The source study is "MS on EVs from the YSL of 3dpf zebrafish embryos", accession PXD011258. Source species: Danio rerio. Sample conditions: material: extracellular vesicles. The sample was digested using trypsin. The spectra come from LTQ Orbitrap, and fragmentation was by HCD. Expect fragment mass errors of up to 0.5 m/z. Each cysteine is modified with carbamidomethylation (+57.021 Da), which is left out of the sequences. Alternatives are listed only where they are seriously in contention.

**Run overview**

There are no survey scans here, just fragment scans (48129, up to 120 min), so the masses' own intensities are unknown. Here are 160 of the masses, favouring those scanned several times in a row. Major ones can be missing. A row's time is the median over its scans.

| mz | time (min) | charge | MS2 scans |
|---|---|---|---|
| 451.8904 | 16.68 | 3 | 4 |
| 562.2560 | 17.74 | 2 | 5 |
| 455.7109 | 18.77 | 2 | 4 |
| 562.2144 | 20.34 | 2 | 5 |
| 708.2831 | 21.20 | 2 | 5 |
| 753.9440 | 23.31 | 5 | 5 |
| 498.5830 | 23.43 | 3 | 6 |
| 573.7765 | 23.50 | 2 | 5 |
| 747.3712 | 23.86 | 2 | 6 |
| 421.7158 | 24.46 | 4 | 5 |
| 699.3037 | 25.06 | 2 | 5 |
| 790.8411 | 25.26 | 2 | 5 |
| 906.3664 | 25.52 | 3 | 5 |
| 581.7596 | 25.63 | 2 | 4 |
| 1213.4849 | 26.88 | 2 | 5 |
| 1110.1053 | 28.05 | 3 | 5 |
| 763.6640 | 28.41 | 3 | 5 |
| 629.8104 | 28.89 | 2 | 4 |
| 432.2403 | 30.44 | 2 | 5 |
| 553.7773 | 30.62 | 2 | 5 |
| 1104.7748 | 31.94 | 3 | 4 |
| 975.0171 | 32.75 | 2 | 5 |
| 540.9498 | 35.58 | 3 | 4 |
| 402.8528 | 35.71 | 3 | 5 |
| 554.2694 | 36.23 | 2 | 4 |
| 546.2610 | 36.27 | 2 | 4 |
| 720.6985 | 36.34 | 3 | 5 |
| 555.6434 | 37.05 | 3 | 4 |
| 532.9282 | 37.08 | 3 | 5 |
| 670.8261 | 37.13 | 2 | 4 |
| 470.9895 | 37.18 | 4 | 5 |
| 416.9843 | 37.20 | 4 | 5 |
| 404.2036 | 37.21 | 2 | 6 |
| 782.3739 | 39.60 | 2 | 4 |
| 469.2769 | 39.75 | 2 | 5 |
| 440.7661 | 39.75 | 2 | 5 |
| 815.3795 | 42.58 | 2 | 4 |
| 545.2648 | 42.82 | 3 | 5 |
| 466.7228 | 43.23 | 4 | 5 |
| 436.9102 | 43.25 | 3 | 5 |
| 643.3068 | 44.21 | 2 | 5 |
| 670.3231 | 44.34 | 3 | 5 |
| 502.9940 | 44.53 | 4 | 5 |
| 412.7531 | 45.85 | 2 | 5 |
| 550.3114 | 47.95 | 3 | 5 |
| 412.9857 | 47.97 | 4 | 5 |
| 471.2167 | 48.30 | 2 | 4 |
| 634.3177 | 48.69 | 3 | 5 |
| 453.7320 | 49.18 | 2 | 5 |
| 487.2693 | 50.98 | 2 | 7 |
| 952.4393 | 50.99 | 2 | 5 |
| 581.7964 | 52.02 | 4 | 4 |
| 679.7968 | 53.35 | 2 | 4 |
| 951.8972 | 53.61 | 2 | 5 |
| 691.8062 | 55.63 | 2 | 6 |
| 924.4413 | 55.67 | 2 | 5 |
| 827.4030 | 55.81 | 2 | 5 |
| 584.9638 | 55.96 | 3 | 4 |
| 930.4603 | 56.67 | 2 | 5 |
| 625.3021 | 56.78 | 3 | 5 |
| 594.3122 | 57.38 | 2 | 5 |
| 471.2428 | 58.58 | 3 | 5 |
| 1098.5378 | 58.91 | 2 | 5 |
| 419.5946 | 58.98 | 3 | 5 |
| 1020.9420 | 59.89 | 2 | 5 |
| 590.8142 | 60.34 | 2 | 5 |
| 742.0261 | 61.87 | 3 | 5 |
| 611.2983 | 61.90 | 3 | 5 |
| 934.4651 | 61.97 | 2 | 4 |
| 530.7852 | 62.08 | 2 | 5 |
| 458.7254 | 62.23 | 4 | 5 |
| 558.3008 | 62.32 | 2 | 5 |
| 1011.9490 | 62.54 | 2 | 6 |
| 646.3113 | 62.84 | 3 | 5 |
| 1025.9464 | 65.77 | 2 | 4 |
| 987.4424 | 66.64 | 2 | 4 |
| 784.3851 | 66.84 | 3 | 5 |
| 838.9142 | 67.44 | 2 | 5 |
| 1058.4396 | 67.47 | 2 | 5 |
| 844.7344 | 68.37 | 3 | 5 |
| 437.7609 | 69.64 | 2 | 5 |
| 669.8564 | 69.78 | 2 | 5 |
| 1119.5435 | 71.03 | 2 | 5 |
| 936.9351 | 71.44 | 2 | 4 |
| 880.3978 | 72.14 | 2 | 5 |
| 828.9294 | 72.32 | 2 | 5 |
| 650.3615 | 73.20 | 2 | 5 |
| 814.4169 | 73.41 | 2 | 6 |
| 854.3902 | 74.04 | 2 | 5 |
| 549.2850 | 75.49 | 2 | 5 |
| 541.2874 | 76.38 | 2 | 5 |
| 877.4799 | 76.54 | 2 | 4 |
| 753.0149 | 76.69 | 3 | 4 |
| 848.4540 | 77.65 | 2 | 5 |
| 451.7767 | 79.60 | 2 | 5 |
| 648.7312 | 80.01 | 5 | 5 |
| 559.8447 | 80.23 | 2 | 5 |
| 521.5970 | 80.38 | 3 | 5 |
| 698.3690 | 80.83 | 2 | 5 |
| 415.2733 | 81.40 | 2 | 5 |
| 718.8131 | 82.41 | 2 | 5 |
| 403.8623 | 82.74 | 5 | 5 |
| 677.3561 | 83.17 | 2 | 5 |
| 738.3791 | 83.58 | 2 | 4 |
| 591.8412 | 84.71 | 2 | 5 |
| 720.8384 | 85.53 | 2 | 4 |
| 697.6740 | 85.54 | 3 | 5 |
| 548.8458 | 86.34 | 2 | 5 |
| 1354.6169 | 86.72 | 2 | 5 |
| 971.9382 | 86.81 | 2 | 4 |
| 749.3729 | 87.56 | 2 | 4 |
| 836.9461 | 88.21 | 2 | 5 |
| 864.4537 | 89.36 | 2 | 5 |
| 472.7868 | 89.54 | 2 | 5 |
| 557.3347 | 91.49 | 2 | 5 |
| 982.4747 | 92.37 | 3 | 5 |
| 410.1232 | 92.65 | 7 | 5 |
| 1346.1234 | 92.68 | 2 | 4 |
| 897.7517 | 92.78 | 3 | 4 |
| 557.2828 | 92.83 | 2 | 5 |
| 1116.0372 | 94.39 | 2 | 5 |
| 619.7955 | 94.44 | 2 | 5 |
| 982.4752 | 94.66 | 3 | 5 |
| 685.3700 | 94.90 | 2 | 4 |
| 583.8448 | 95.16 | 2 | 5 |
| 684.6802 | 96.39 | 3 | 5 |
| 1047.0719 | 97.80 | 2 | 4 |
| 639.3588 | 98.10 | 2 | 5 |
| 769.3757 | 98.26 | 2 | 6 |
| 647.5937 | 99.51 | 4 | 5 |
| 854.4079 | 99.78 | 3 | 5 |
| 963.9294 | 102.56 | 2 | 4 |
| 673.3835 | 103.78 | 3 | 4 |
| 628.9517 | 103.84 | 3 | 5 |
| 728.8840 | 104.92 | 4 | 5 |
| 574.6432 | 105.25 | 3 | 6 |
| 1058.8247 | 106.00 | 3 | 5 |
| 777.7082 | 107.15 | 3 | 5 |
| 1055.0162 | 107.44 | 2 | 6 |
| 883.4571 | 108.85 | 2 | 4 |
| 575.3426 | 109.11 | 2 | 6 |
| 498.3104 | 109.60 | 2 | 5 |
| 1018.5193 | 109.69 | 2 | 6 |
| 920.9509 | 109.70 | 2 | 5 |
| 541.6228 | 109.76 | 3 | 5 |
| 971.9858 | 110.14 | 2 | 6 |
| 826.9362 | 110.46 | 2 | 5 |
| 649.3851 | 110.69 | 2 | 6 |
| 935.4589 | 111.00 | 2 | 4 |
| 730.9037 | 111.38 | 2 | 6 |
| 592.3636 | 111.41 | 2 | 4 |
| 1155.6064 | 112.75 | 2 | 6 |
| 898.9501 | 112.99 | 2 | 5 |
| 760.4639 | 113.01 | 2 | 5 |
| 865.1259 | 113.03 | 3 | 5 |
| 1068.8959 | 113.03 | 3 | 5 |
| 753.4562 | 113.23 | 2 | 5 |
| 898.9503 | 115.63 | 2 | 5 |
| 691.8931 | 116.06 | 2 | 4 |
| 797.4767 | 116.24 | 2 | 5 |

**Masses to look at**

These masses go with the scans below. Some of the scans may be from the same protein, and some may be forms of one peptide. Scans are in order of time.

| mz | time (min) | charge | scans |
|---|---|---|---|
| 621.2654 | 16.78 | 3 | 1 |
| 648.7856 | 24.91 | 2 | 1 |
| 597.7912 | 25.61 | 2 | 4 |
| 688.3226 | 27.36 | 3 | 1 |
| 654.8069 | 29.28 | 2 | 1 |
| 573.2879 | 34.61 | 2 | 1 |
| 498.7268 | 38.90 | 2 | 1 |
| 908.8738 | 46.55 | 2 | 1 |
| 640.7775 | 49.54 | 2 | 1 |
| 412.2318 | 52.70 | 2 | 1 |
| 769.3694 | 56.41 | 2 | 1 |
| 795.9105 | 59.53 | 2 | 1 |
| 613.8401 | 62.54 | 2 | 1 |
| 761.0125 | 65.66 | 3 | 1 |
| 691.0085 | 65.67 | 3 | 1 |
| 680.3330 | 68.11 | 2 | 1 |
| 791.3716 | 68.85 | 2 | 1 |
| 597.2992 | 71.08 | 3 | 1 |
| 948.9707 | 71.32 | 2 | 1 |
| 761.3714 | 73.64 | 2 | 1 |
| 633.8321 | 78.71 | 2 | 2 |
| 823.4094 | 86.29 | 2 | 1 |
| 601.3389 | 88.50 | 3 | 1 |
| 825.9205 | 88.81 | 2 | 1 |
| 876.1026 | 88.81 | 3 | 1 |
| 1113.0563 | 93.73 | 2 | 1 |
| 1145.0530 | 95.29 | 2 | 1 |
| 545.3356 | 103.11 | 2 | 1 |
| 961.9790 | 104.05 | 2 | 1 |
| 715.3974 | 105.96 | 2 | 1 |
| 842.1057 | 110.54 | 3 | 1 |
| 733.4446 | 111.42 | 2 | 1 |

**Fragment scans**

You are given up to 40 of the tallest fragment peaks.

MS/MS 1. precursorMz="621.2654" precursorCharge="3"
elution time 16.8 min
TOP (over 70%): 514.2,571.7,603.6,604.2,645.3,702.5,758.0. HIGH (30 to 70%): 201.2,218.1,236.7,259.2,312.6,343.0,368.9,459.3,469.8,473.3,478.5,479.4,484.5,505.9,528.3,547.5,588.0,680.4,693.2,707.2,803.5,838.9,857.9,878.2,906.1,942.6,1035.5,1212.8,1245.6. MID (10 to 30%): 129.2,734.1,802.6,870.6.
Interpretation: EEAEEEEAKDEEPEAK (prob. 0.99)
From: Calnexin (canx, F1QKS4)
Peaks accounted for:
mz,ion
129.2,y1-H2O
218.1,y2
259.2,b2
459.3,b4 or b8++
473.3,y8++
645.3,b11++
702.5,y6 or y12++
802.6,y14++

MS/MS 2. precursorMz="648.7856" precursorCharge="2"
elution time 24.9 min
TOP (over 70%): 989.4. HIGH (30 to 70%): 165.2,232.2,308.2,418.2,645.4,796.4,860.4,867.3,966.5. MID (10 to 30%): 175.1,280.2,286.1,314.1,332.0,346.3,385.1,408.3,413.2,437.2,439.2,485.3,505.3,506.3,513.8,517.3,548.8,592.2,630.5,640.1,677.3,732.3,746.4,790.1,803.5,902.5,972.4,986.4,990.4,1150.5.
Interpretation: FCENTQVGEGR (prob. 0.99)
From: Golgi apparatus protein 1 (glg1b, Q0P419)
Peaks accounted for:
mz,ion
175.1,y1
232.2,y2
280.2,a2
308.2,b2
418.2,y4
437.2,b3
517.3,y5
640.1,precursor-H2O++
645.4,y6
746.4,y7
860.4,y8
972.4,y9-NH3
989.4,y9
990.4,y9 M+1

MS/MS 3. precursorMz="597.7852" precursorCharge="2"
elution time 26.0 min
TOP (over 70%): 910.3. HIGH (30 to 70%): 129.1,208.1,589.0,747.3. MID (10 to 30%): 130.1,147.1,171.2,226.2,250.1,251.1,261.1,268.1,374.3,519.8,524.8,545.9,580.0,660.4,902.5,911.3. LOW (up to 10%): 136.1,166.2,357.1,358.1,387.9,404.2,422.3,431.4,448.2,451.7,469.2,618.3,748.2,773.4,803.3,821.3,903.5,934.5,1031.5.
Interpretation: [Acetyl]-NKYEDEINK (prob. 0.90)
From: Keratin, type II cytoskeletal 1 (KRT1, P04264, Homo sapiens) (or a close relative), a common contaminant
Peaks accounted for:
mz,ion
129.1,a1
136.1,imm. Y
147.1,y1
261.1,y2
268.1,b2-NH3
357.1,y3-NH3
374.3,y3
431.4,b3-NH3
448.2,b3
519.8,y8++
524.8,b8++
589.0,precursor-H2O++
618.3,y5
747.3,y6
748.2,y6 M+1
803.3,b6-H2O
821.3,b6
910.3,y7
911.3,y7 M+1
934.5,b7
1031.5,b8-NH3

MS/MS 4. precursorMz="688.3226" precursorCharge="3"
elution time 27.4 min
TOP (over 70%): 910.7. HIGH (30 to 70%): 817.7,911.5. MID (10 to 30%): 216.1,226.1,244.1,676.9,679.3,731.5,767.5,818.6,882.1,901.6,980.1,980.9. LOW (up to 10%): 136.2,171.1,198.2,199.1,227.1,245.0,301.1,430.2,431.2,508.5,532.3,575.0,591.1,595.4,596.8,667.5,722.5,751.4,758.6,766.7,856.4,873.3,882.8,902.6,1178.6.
Interpretation: NEGETAQRPDNTAFTQQR (prob. 0.90)
From: Cell cycle control protein (tmem30b, Q6GMG4)
Peaks accounted for:
mz,ion
216.1,a2 or y3++
226.1,b2-H2O
244.1,b2
301.1,b3
430.2,b4
532.3,y4
667.5,y11++
679.3,y5
722.5,y12-H2O++
731.5,y12++
817.7,y14++
882.1,y15++
901.6,y16-H2O++
910.7,y16++

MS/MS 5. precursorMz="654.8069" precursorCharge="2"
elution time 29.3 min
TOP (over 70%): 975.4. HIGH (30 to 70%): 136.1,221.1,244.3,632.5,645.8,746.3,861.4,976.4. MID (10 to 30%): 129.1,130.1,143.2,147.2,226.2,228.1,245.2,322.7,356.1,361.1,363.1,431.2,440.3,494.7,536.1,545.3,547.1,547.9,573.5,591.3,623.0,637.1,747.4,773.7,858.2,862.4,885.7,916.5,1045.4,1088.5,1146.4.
Interpretation: YGINDNGTTEPK (prob. 0.99)
From: DNA-directed RNA polymerase subunit (polr3a, A0A8M9PWI3)
Peaks accounted for:
mz,ion
129.1,y1-H2O
147.2,y1
221.1,b2
226.2,y2-H2O
244.3,y2
356.1,y3-NH3
431.2,b4-NH3
573.5,y11++
632.5,y6
645.8,precursor-H2O++
746.3,y7
747.4,y7 M+1
861.4,y8
862.4,y8 M+1
975.4,y9
976.4,y9 M+1
1088.5,y10

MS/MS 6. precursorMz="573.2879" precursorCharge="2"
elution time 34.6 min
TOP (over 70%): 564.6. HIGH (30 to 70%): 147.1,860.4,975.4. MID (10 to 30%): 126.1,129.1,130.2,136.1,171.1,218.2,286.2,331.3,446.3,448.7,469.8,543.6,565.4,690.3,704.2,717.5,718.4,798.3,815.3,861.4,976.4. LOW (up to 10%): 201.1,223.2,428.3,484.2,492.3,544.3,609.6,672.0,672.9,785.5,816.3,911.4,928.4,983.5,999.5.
Interpretation: [Acetyl]-KDGIDEDIAK (prob. 0.90)
From: Calnexin (canx, F1QKS4)
Peaks accounted for:
mz,ion
129.1,y1-H2O
147.1,y1
171.1,b1
201.1,y2-NH3
218.2,y2
286.2,b2
331.3,y3
446.3,y4
564.6,precursor-H2O++
690.3,y6
785.5,y7-H2O
798.3,b7-NH3
815.3,b7
816.3,b7 M+1
860.4,y8
861.4,y8 M+1
911.4,b8-NH3
928.4,b8
975.4,y9
976.4,y9 M+1
999.5,b9

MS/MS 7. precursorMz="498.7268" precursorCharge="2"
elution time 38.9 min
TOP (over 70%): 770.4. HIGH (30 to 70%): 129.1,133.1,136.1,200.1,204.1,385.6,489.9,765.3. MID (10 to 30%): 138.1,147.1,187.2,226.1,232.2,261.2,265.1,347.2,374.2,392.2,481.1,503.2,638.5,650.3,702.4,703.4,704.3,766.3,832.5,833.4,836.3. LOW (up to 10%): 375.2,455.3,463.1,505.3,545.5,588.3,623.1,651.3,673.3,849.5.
Interpretation: CADFELNK (prob. 0.99)
From: Transmembrane protein 182 (tmem182a, Q5CZV0)
Peaks accounted for:
mz,ion
129.1,y1-H2O
133.1,a1
147.1,y1
204.1,a2
232.2,b2
261.2,y2
347.2,b3
374.2,y3
489.9,precursor-H2O++
503.2,y4
623.1,b5
650.3,y5
651.3,y5 M+1
765.3,y6
766.3,y6 M+1
836.3,y7

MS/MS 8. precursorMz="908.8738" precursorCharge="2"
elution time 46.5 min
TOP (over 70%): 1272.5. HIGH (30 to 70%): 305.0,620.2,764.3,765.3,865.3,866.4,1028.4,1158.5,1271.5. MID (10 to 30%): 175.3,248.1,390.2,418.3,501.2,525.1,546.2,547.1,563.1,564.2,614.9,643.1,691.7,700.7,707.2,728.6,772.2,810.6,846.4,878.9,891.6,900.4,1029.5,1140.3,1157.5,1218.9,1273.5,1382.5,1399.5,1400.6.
Interpretation: CSGLQNEYTGSGPMCR (prob. 0.99)
From: Fatty-acid amide hydrolase 2-B (faah2b, Q05AM4)
Peaks accounted for:
mz,ion
248.1,b2
305.0,b3
390.2,a4
418.3,b4
546.2,b5
563.1,y4
620.2,y5
643.1,b6-NH3
700.7,y12++
707.2,y6
764.3,y7
772.2,b7-NH3
865.3,y8
1028.4,y9
1029.5,y9 M+1
1157.5,y10
1271.5,y11
1382.5,y12-NH3
1399.5,y12

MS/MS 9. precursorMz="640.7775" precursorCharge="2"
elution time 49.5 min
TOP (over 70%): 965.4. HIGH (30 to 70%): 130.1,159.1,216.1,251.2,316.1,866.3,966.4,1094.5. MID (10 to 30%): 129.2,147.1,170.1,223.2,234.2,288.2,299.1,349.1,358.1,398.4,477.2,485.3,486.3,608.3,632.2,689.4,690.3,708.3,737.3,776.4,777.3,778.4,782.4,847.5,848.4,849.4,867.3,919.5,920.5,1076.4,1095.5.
Interpretation: WEVEEMQDSK (prob. 0.99)
From: Calnexin (canx, F1QKS4)
Peaks accounted for:
mz,ion
130.1,y1-NH3
147.1,y1
216.1,y2-H2O
234.2,y2
288.2,a2
299.1,b2-NH3
316.1,b2
349.1,y3
477.2,y4
608.3,y5
737.3,y6
776.4,a6
848.4,y7-H2O
866.3,y7
867.3,y7 M+1
965.4,y8
966.4,y8 M+1
1076.4,y9-H2O
1094.5,y9
1095.5,y9 M+1

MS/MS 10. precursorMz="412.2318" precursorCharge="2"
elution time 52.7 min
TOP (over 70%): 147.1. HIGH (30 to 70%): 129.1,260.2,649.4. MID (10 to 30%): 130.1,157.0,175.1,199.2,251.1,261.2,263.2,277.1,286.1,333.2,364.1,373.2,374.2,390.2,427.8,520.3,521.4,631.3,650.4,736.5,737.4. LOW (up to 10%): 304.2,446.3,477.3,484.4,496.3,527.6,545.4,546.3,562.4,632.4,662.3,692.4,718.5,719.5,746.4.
Interpretation: SSEFILK (prob. 0.99)
From: Fatty-acid amide hydrolase 2-B (faah2b, Q05AM4)
Peaks accounted for:
mz,ion
129.1,y1-H2O
147.1,y1 or a2
157.0,b2-H2O
175.1,b2
260.2,y2
286.1,b3-H2O
304.2,b3
373.2,y3
520.3,y4
521.4,y4 M+1
649.4,y5
718.5,y6-H2O
719.5,y6-NH3
736.5,y6

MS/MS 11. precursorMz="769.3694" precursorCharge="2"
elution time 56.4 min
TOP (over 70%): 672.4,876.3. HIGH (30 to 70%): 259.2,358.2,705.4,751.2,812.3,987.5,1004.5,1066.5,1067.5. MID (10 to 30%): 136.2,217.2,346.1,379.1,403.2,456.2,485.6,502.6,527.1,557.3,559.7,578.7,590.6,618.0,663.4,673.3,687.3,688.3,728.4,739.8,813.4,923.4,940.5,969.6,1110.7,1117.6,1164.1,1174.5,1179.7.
Interpretation: ESFGLQGM[Oxidation]PNSGGLK (prob. 0.99)
From: Fatty-acid amide hydrolase 2-B (faah2b, Q05AM4)
Peaks accounted for:
mz,ion
217.2,b2
346.1,b3-H2O
403.2,b4-H2O
502.6,y10++
557.3,y6-H2O
559.7,y11++
672.4,y7
673.3,y7 M+1
876.3,y9
1004.5,y10
1117.6,y11
1174.5,y12

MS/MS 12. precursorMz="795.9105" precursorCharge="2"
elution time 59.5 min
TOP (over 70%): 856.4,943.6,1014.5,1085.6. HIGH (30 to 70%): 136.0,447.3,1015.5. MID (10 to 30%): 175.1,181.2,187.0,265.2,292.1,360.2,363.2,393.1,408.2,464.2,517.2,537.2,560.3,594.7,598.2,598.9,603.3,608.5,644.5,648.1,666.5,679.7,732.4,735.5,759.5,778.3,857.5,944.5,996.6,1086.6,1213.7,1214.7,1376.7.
Interpretation: ITYQAASPDEGALVR (prob. 0.99)
From: Phospholipid-transporting ATPase IA isoform X1 (atp8a1, A0AC58H8J7)
Peaks accounted for:
mz,ion
136.0,imm. Y
175.1,y1
187.0,a2
360.2,b3-H2O
560.3,b5-NH3
644.5,y6
735.5,b7
759.5,y7
856.4,y8
857.5,y8 M+1
943.6,y9
944.5,y9 M+1
996.6,y10-H2O
1014.5,y10
1015.5,y10 M+1
1085.6,y11
1086.6,y11 M+1
1213.7,y12
1214.7,y12 M+1
1376.7,y13

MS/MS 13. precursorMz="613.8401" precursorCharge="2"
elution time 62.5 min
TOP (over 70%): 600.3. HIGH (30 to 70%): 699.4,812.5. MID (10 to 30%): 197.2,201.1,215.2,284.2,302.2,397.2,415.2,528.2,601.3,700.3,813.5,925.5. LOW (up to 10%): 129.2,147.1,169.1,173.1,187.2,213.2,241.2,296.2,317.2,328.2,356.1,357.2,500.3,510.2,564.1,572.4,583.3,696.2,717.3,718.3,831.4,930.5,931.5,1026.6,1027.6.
Interpretation: AETLLVPADAAR (prob. 0.99)
From: Synaptogyrin (syngr2a, A1L1F7)
Peaks accounted for:
mz,ion
173.1,a2
201.1,b2
284.2,b3-H2O
302.2,b3
317.2,y3
397.2,b4-H2O
415.2,b4
500.3,a5
510.2,b5-H2O
528.2,b5
583.3,y6-NH3
600.3,y6
601.3,y6 M+1
699.4,y7
700.3,y7 M+1
812.5,y8
813.5,y8 M+1
925.5,y9
1026.6,y10

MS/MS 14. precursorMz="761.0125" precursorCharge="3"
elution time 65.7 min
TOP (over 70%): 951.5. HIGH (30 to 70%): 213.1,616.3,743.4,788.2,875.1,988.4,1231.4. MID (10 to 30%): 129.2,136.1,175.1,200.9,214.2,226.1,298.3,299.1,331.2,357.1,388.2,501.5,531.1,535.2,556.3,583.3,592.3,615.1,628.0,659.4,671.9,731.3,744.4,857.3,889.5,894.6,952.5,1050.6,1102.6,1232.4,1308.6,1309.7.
Interpretation: REDEEESLNEVGYDDIGGVR (prob. 0.99)
From: Transitional endoplasmic reticulum ATPase (vcp, Q7ZU99)
Peaks accounted for:
mz,ion
129.2,a1
136.1,imm. Y
175.1,y1
200.9,b3++
331.2,y3
388.2,y4
501.5,y5
616.3,y6
659.4,b5
731.3,y7
788.2,b6
857.3,b7-H2O
875.1,b7
894.6,y8
951.5,y9
952.5,y9 M+1
988.4,b8
1050.6,y10
1102.6,b9
1231.4,b10
1232.4,b10 M+1

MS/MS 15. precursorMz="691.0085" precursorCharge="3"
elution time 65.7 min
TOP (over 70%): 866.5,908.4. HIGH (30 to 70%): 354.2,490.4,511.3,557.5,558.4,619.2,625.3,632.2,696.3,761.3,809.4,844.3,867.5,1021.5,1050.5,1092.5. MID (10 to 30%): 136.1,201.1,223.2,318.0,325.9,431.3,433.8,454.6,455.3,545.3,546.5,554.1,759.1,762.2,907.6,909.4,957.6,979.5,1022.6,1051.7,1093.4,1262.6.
Interpretation: SEHTVAAIGLALM[Oxidation]ESSHSSK (prob. 0.99)
From: Fatty-acid amide hydrolase 2-B (faah2b, Q05AM4)
Peaks accounted for:
mz,ion
354.2,b3
433.8,b9++
454.6,y8++
455.3,b4
490.4,b10++
511.3,y9++
545.3,y5
546.5,y10++
554.1,b5
619.2,y18+++
625.3,b6
632.2,y6 or y12++
696.3,b7
761.3,y7
762.2,y7 M+1
809.4,b8 or y16++
866.5,b9
867.5,b9 M+1
908.4,y8
909.4,y8 M+1
979.5,b10
1021.5,y9
1022.6,y9 M+1
1050.5,b11
1051.7,b11 M+1
1092.5,y10
1093.4,y10 M+1
1262.6,y12

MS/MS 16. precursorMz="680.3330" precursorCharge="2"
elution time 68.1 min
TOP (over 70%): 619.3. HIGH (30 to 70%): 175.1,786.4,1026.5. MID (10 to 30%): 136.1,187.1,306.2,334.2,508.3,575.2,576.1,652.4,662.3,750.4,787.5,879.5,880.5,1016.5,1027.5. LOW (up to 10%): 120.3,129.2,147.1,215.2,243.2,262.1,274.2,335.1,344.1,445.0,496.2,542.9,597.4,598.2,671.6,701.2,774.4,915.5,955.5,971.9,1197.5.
Interpretation: FWFENQPHVR (prob. 0.99)
From: Transmembrane protein 182 (tmem182a, Q5CZV0)
Peaks accounted for:
mz,ion
175.1,y1
274.2,y2
306.2,a2
334.2,b2
508.3,y4
619.3,y5-NH3
671.6,precursor-H2O++
750.4,y6
879.5,y7
880.5,y7 M+1
1026.5,y8
1027.5,y8 M+1

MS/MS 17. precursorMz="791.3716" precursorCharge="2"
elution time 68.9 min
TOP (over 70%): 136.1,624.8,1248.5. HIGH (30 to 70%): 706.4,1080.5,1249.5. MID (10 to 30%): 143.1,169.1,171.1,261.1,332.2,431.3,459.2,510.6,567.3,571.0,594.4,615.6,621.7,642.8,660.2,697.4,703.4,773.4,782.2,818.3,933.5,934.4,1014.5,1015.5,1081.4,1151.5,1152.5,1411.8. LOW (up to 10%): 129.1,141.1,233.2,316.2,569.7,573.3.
Interpretation: AVYPAFDMNNPTNK (prob. 0.99)
From: ANKH inorganic pyrophosphate transport regulator a (ankha, F1Q528)
Peaks accounted for:
mz,ion
129.1,y1-H2O
136.1,imm. Y
143.1,a2
171.1,b2
261.1,y2
316.2,b3-H2O
431.3,b4
459.2,y4
567.3,y10-H2O++
573.3,y5
624.8,y11++
697.4,y12-H2O++
706.4,y12++
782.2,precursor-H2O++
818.3,y7
933.5,y8
934.4,y8 M+1
1080.5,y9
1081.4,y9 M+1
1151.5,y10
1152.5,y10 M+1
1248.5,y11
1249.5,y11 M+1
1411.8,y12

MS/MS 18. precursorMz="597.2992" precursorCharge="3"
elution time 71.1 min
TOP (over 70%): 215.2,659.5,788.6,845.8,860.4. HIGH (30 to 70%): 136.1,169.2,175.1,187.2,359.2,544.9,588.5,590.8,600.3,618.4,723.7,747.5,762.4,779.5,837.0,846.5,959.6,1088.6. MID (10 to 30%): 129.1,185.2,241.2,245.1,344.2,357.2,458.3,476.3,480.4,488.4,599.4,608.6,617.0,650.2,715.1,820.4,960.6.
Interpretation: VDEETQEVLESLKDR (prob. 0.99)
From: 45 kDa calcium-binding protein (sdf4, Q7ZUC2)
Peaks accounted for:
mz,ion
175.1,y1
187.2,a2
215.2,b2
344.2,b3
480.4,y8++
544.9,y9++
608.6,y10++
618.4,y5
659.5,y11++
715.1,y12-H2O++
723.7,y12++
747.5,y6
788.6,y13++
845.8,y14++
860.4,y7
959.6,y8
960.6,y8 M+1
1088.6,y9

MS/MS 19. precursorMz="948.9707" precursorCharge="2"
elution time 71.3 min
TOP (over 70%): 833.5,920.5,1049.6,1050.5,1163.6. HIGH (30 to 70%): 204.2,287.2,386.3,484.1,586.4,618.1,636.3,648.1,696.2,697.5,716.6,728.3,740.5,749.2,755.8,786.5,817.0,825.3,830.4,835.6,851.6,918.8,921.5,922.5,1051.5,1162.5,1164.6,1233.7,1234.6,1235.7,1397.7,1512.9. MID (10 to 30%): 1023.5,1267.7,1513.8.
Interpretation: TGQVDYALESGGGSVLSTR (prob. 0.90)
From: SUN domain-containing protein 1 (sun1b, E7EZV6)
Peaks accounted for:
mz,ion
287.2,b3
386.3,b4
636.3,a6
830.4,b8-H2O
833.5,y9
920.5,y10
921.5,y10 M+1
1049.6,y11
1162.5,y12
1233.7,y13
1235.7,b13

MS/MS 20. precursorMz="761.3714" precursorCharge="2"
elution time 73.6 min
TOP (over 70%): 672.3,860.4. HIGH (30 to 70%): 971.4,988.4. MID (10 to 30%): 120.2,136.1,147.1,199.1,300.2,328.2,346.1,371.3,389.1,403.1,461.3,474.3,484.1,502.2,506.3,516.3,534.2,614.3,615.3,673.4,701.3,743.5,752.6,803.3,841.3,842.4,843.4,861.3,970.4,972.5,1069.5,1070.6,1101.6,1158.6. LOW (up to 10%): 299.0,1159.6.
Compared with scan 11, this peptide measures about 16.00 Da lighter. Recurring here: scan 11's y7. Shifted by that mass: that scan's y9 to 860.4, y10 to 988.4, y11 to 1101.6, y12 to 1158.6.
Interpretation: ESFGLQGMPNSGGLK (prob. 0.99)
From: Fatty-acid amide hydrolase 2-B (faah2b, Q05AM4)
Peaks accounted for:
mz,ion
120.2,imm. F
147.1,y1
199.1,b2-H2O
300.2,y3-NH3
346.1,b3-H2O
403.1,b4-H2O
461.3,y5
506.3,a5
516.3,b5-H2O
534.2,b5
672.3,y7
673.4,y7 M+1
701.3,b7-H2O
752.6,precursor-H2O++
803.3,y8
842.4,y9-H2O
860.4,y9
861.3,y9 M+1
970.4,y10-H2O
971.4,y10-NH3
972.5,y10-NH3 M+1
988.4,y10
1101.6,y11
1158.6,y12
1159.6,y12 M+1

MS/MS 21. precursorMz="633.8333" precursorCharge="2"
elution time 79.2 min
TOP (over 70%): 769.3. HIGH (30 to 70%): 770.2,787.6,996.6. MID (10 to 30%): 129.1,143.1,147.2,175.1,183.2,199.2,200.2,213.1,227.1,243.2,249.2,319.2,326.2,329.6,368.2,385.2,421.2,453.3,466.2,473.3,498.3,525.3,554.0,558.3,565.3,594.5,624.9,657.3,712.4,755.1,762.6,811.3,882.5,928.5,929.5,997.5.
Interpretation: AAQNLGFVFSGR (prob. 0.99)
From: Phospholipid-transporting ATPase IA isoform X1 (atp8a1, A0AC58H8J7)
Peaks accounted for:
mz,ion
143.1,b2
175.1,y1
243.2,a3
319.2,y3
368.2,b4-NH3
385.2,b4
466.2,y4
498.3,b5
565.3,y5
624.9,precursor-H2O++
712.4,y6
769.3,y7
770.2,y7 M+1
882.5,y8
996.6,y9
997.5,y9 M+1

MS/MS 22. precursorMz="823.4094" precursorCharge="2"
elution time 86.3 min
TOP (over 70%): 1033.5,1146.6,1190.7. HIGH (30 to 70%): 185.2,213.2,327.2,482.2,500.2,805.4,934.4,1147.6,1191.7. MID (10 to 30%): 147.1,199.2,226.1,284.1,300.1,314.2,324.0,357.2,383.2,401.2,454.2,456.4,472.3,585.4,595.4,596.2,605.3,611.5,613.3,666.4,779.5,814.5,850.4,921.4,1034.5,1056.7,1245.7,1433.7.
Interpretation: TPDSVIVESLEAEEK (prob. 0.99)
From: Phospholipid-transporting ATPase IA isoform X1 (atp8a1, A0AC58H8J7)
Peaks accounted for:
mz,ion
147.1,y1
199.2,b2
314.2,b3
383.2,b4-H2O
401.2,b4
472.3,a5
482.2,b5-H2O
500.2,b5
585.4,a6
595.4,b6-H2O
605.3,y5
613.3,b6
805.4,y7
814.5,precursor-H2O++
934.4,y8
1033.5,y9
1034.5,y9 M+1
1146.6,y10
1147.6,y10 M+1
1245.7,y11

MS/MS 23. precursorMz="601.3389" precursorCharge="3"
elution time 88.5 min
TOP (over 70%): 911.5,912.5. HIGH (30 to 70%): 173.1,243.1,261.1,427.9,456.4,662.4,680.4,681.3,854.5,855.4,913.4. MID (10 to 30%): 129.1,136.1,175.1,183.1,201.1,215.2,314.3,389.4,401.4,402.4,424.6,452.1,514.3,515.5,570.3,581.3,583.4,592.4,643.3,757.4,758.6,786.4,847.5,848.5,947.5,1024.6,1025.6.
Interpretation: LDGHGTVPLGPDQILLR at M+1 (prob. 0.99)
From: Phospholipid-transporting ATPase IA isoform X1 (atp8a1, A0AC58H8J7)
Peaks accounted for:
mz,ion
175.1,y1
201.1,a2 or y3++
389.4,b8++
401.4,y3
427.9,y7++
456.4,y8++
514.3,y4
581.3,b6
662.4,b7-H2O
680.4,b7
757.4,y6
758.6,y14++
854.5,y7
911.5,y8
947.5,b10
1024.6,y9

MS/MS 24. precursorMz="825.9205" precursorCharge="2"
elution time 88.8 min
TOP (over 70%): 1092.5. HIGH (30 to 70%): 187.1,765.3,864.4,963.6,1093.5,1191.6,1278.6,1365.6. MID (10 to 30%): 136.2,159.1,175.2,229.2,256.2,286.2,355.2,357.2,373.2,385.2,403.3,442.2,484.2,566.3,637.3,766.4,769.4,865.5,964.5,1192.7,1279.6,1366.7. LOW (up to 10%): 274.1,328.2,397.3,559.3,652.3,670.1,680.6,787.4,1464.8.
Interpretation: GEVSSVEVVQAYIDR (prob. 0.99)
From: Fatty-acid amide hydrolase 2-B (faah2b, Q05AM4)
Peaks accounted for:
mz,ion
136.2,imm. Y
159.1,a2
175.2,y1
187.1,b2
286.2,b3
355.2,b4-H2O
373.2,b4
385.2,y3-H2O
403.3,y3
442.2,b5-H2O
559.3,b6
566.3,y4
637.3,y5
765.3,y6
766.4,y6 M+1
769.4,b8-H2O
787.4,b8
864.4,y7
865.5,y7 M+1
963.6,y8
964.5,y8 M+1
1092.5,y9
1093.5,y9 M+1
1191.6,y10
1192.7,y10 M+1
1278.6,y11
1279.6,y11 M+1
1365.6,y12
1366.7,y12 M+1
1464.8,y13

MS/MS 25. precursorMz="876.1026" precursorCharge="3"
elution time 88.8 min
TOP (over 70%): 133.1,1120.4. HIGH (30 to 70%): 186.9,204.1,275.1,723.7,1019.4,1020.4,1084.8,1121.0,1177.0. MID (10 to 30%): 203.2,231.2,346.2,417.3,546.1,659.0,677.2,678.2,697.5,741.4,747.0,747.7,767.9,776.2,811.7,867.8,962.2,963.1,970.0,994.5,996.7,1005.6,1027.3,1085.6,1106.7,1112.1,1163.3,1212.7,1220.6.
Interpretation: TEDAEMVKDPELNKPLLEDAIAAN (prob. 0.99)
From: Uncharacterized protein tmem176l.1 (tmem176l.1, A0ACD6B7I3)
Peaks accounted for:
mz,ion
133.1,y1
203.2,a2
204.1,y2
231.2,b2
275.1,y3
346.2,b3
417.3,b4
546.1,b5
677.2,b6
723.7,b19+++
747.0,y14-H2O++ or b20+++
776.2,b7
1019.4,b9
1027.3,b18++
1084.8,b19++
1120.4,b20++
1177.0,b21++

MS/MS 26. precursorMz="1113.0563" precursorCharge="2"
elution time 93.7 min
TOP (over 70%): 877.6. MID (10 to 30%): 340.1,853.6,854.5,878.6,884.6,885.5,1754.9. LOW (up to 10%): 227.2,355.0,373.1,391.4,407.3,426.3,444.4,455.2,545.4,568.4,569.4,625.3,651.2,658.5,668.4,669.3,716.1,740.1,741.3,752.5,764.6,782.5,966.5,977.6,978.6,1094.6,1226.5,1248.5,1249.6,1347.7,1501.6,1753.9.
Interpretation: EQDVPPLVVAQAASDSINSER (prob. 0.90)
From: SUN domain-containing protein 1 (sun1b, E7EZV6)
Peaks accounted for:
mz,ion
355.0,b3-H2O
373.1,b3
455.2,b4-NH3
625.3,y12++
877.6,y17++
977.6,b9
1248.5,y12
1249.6,y12 M+1
1347.7,y13
1753.9,y17

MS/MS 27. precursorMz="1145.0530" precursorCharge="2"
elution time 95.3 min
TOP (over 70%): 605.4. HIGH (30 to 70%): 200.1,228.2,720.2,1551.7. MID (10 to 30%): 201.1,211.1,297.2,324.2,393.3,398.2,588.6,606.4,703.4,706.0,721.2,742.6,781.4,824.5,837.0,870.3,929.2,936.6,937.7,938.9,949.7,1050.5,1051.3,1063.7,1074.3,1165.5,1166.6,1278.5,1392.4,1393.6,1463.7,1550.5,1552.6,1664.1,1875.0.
Interpretation: NISTPIISANLDTNDDPDFAR (prob. 0.99)
From: DNA-directed RNA polymerase subunit (polr3a, A0A8M9PWI3)
Peaks accounted for:
mz,ion
200.1,a2
211.1,b2-NH3
228.2,b2
297.2,b3-H2O
393.3,y3
398.2,b4-H2O
605.4,y5
606.4,y5 M+1
703.4,y6-NH3
720.2,y6
721.2,y6 M+1
937.7,y17++
1050.5,y9
1051.3,y9 M+1
1165.5,y10
1166.6,y10 M+1
1278.5,y11
1392.4,y12
1463.7,y13
1550.5,y14
1551.7,b15-H2O
1552.6,b15-H2O M+1

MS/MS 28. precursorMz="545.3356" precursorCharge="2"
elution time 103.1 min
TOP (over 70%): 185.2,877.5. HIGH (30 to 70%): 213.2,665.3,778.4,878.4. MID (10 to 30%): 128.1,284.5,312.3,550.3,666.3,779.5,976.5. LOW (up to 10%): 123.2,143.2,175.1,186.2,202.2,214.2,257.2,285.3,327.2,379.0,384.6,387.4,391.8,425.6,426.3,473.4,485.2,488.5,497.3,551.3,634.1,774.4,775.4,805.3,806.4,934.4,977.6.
Interpretation: LVVLDYVIR (prob. 0.99)
From: Phosphatidylinositol 4-kinase type 2-beta (pi4k2b, Q49GP5)
Peaks accounted for:
mz,ion
175.1,y1
185.2,a2
213.2,b2
312.3,b3
387.4,y3
550.3,y4
551.3,y4 M+1
665.3,y5
666.3,y5 M+1
774.4,a7
778.4,y6
779.5,y6 M+1
877.5,y7
878.4,y7 M+1
976.5,y8
977.6,y8 M+1

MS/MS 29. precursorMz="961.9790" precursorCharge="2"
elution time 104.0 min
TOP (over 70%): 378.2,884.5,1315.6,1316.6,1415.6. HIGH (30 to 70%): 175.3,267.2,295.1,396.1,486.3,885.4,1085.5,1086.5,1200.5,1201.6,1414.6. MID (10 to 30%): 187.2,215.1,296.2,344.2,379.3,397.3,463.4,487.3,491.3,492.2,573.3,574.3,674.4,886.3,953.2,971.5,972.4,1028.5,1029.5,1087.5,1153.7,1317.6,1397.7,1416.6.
Interpretation: FFTIVDDGGSPLTSPVDR (prob. 0.99)
From: Fatty-acid amide hydrolase 2-B (faah2b, Q05AM4)
Peaks accounted for:
mz,ion
175.3,y1
267.2,a2
295.1,b2
378.2,b3-H2O
379.3,b3-H2O M+1
396.1,b3
486.3,y4
487.3,y4 M+1
491.3,b4-H2O
573.3,y5
674.4,y6
884.5,y8
885.4,y8 M+1
953.2,precursor-H2O++
971.5,y9
1028.5,y10
1085.5,y11
1200.5,y12
1201.6,y12 M+1
1315.6,y13
1397.7,y14-NH3
1414.6,y14

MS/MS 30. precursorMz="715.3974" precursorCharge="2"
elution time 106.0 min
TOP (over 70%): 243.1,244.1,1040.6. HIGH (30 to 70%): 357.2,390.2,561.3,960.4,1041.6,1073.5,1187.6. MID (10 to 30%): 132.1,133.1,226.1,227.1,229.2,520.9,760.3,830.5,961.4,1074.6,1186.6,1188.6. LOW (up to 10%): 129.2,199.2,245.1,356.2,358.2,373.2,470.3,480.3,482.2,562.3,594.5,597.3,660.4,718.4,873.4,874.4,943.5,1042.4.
Interpretation: NQFPLLGVPMSVK (prob. 0.99)
From: Fatty-acid amide hydrolase 2-B (faah2b, Q05AM4)
Peaks accounted for:
mz,ion
129.2,y1-H2O
226.1,b2-NH3
229.2,y2-NH3
243.1,b2
373.2,b3-NH3
390.2,b3
470.3,b4-NH3
520.9,y10++
561.3,y5
562.3,y5 M+1
594.5,y11++
660.4,y6
830.5,y8
943.5,y9
1040.6,y10
1041.6,y10 M+1
1187.6,y11
1188.6,y11 M+1

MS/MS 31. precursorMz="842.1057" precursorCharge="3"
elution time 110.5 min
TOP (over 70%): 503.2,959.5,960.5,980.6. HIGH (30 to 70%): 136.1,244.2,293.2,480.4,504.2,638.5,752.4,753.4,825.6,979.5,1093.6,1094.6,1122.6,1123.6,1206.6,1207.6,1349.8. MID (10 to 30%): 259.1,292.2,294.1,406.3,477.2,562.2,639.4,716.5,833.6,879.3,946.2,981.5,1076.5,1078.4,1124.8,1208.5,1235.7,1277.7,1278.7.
Interpretation: EM[Oxidation]EDLLGTDGVLLYPSHPLLAPK (prob. 0.90)
From: Fatty-acid amide hydrolase 2-B (faah2b, Q05AM4)
Peaks accounted for:
mz,ion
136.1,imm. Y
244.2,y2
259.1,b2-H2O
406.3,b3
480.4,y9++
503.2,b4-H2O
504.2,b4-H2O M+1
562.2,y10++
638.5,y6
753.4,y14++
946.2,y18++
959.5,y9
960.5,y9 M+1
1122.6,y10
1235.7,y11

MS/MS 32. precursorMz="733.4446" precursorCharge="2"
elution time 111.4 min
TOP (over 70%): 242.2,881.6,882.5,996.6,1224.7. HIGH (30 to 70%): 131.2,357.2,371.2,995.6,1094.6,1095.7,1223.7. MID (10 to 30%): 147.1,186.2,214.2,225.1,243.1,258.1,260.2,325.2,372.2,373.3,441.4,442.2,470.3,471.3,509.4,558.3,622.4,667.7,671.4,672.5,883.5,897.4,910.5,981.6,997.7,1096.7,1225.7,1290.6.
Interpretation: IQEVNPLLNALIK at M+1 (prob. 0.99)
From: Fatty-acid amide hydrolase 2-B (faah2b, Q05AM4)
Peaks accounted for:
mz,ion
147.1,y1
214.2,a2
225.1,b2-NH3
242.2,b2
260.2,y2
371.2,b3
372.2,b3 M+1
441.4,y8++
470.3,b4
558.3,y5
671.4,y6
881.6,y8
995.6,y9
1094.6,y10
1223.7,y11

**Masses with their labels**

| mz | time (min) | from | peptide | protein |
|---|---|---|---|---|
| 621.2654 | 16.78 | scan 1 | EEAEEEEAKDEEPEAK | canx |
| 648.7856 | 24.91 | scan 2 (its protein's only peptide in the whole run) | FCENTQVGEGR | glg1b (rests on one peptide) |
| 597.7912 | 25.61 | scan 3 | [Acetyl]-NKYEDEINK | KRT1 of Homo sapiens (or a close relative), a contaminant |
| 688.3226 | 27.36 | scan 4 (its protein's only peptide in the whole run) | NEGETAQRPDNTAFTQQR | tmem30b (rests on one peptide) |
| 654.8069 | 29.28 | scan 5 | YGINDNGTTEPK | polr3a |
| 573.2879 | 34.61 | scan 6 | [Acetyl]-KDGIDEDIAK | canx |
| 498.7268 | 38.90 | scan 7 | CADFELNK | tmem182a |
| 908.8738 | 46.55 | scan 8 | CSGLQNEYTGSGPMCR | faah2b |
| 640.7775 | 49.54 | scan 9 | WEVEEMQDSK | canx |
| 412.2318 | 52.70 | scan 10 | SSEFILK | faah2b |
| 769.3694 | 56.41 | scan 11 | ESFGLQGM[Oxidation]PNSGGLK | faah2b |
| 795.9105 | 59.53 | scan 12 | ITYQAASPDEGALVR | atp8a1 |
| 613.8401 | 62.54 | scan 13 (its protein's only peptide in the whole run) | AETLLVPADAAR | syngr2a (rests on one peptide) |
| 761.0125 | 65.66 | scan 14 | REDEEESLNEVGYDDIGGVR | vcp |
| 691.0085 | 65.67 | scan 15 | SEHTVAAIGLALM[Oxidation]ESSHSSK | faah2b |
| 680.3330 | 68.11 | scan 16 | FWFENQPHVR | tmem182a |
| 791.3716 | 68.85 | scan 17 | AVYPAFDMNNPTNK | ankha |
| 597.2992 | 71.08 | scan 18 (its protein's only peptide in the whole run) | VDEETQEVLESLKDR | sdf4 (rests on one peptide) |
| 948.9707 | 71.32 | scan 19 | TGQVDYALESGGGSVLSTR | sun1b |
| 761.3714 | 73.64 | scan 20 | ESFGLQGMPNSGGLK | faah2b |
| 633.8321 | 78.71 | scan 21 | AAQNLGFVFSGR | atp8a1 |
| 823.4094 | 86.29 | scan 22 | TPDSVIVESLEAEEK | atp8a1 |
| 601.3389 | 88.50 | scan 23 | LDGHGTVPLGPDQILLR at M+1 | atp8a1 |
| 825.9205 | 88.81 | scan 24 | GEVSSVEVVQAYIDR | faah2b |
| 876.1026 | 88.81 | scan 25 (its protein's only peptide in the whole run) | TEDAEMVKDPELNKPLLEDAIAAN | tmem176l.1 (rests on one peptide) |
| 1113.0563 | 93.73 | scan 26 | EQDVPPLVVAQAASDSINSER | sun1b |
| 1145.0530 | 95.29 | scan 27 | NISTPIISANLDTNDDPDFAR | polr3a |
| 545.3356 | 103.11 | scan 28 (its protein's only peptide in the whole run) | LVVLDYVIR | pi4k2b (rests on one peptide) |
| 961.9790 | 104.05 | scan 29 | FFTIVDDGGSPLTSPVDR | faah2b |
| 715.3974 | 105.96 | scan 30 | NQFPLLGVPMSVK | faah2b |
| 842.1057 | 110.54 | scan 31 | EM[Oxidation]EDLLGTDGVLLYPSHPLLAPK | faah2b |
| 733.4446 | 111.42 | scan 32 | IQEVNPLLNALIK at M+1 | faah2b |

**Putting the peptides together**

- Scans 1, 6 and 9: 3 peptides of Calnexin (canx, F1QKS4). These scans cover residues 98-107, 112-121 and 537-552 of its 600 residues.
- Scans 5 and 27: 2 peptides of DNA-directed RNA polymerase subunit (polr3a, A0A8M9PWI3). These scans cover residues 999-1010 and 1091-1111 of its 1402 residues.
- Scans 7 and 16: 2 peptides of Transmembrane protein 182 (tmem182a, Q5CZV0). These scans cover residues 92-101 and 206-213 of its 248 residues.
- Scans 8, 10, 11, 15, 20, 24, 29, 30, 31 and 32: 9 peptides of Fatty-acid amide hydrolase 2-B (faah2b, Q05AM4). These scans cover residues 60-87, 116-143, 256-271, 304-321, 398-424 and 432-454 of its 526 residues.
- Scans 12, 21, 22 and 23: 4 peptides of Phospholipid-transporting ATPase IA isoform X1 (atp8a1, A0AC58H8J7). These scans cover residues 237-253 and 484-525 of its 1173 residues.
- Scans 19 and 26: 2 peptides of SUN domain-containing protein 1 (sun1b, E7EZV6). These scans cover residues 525-545 and 823-841 of its 997 residues.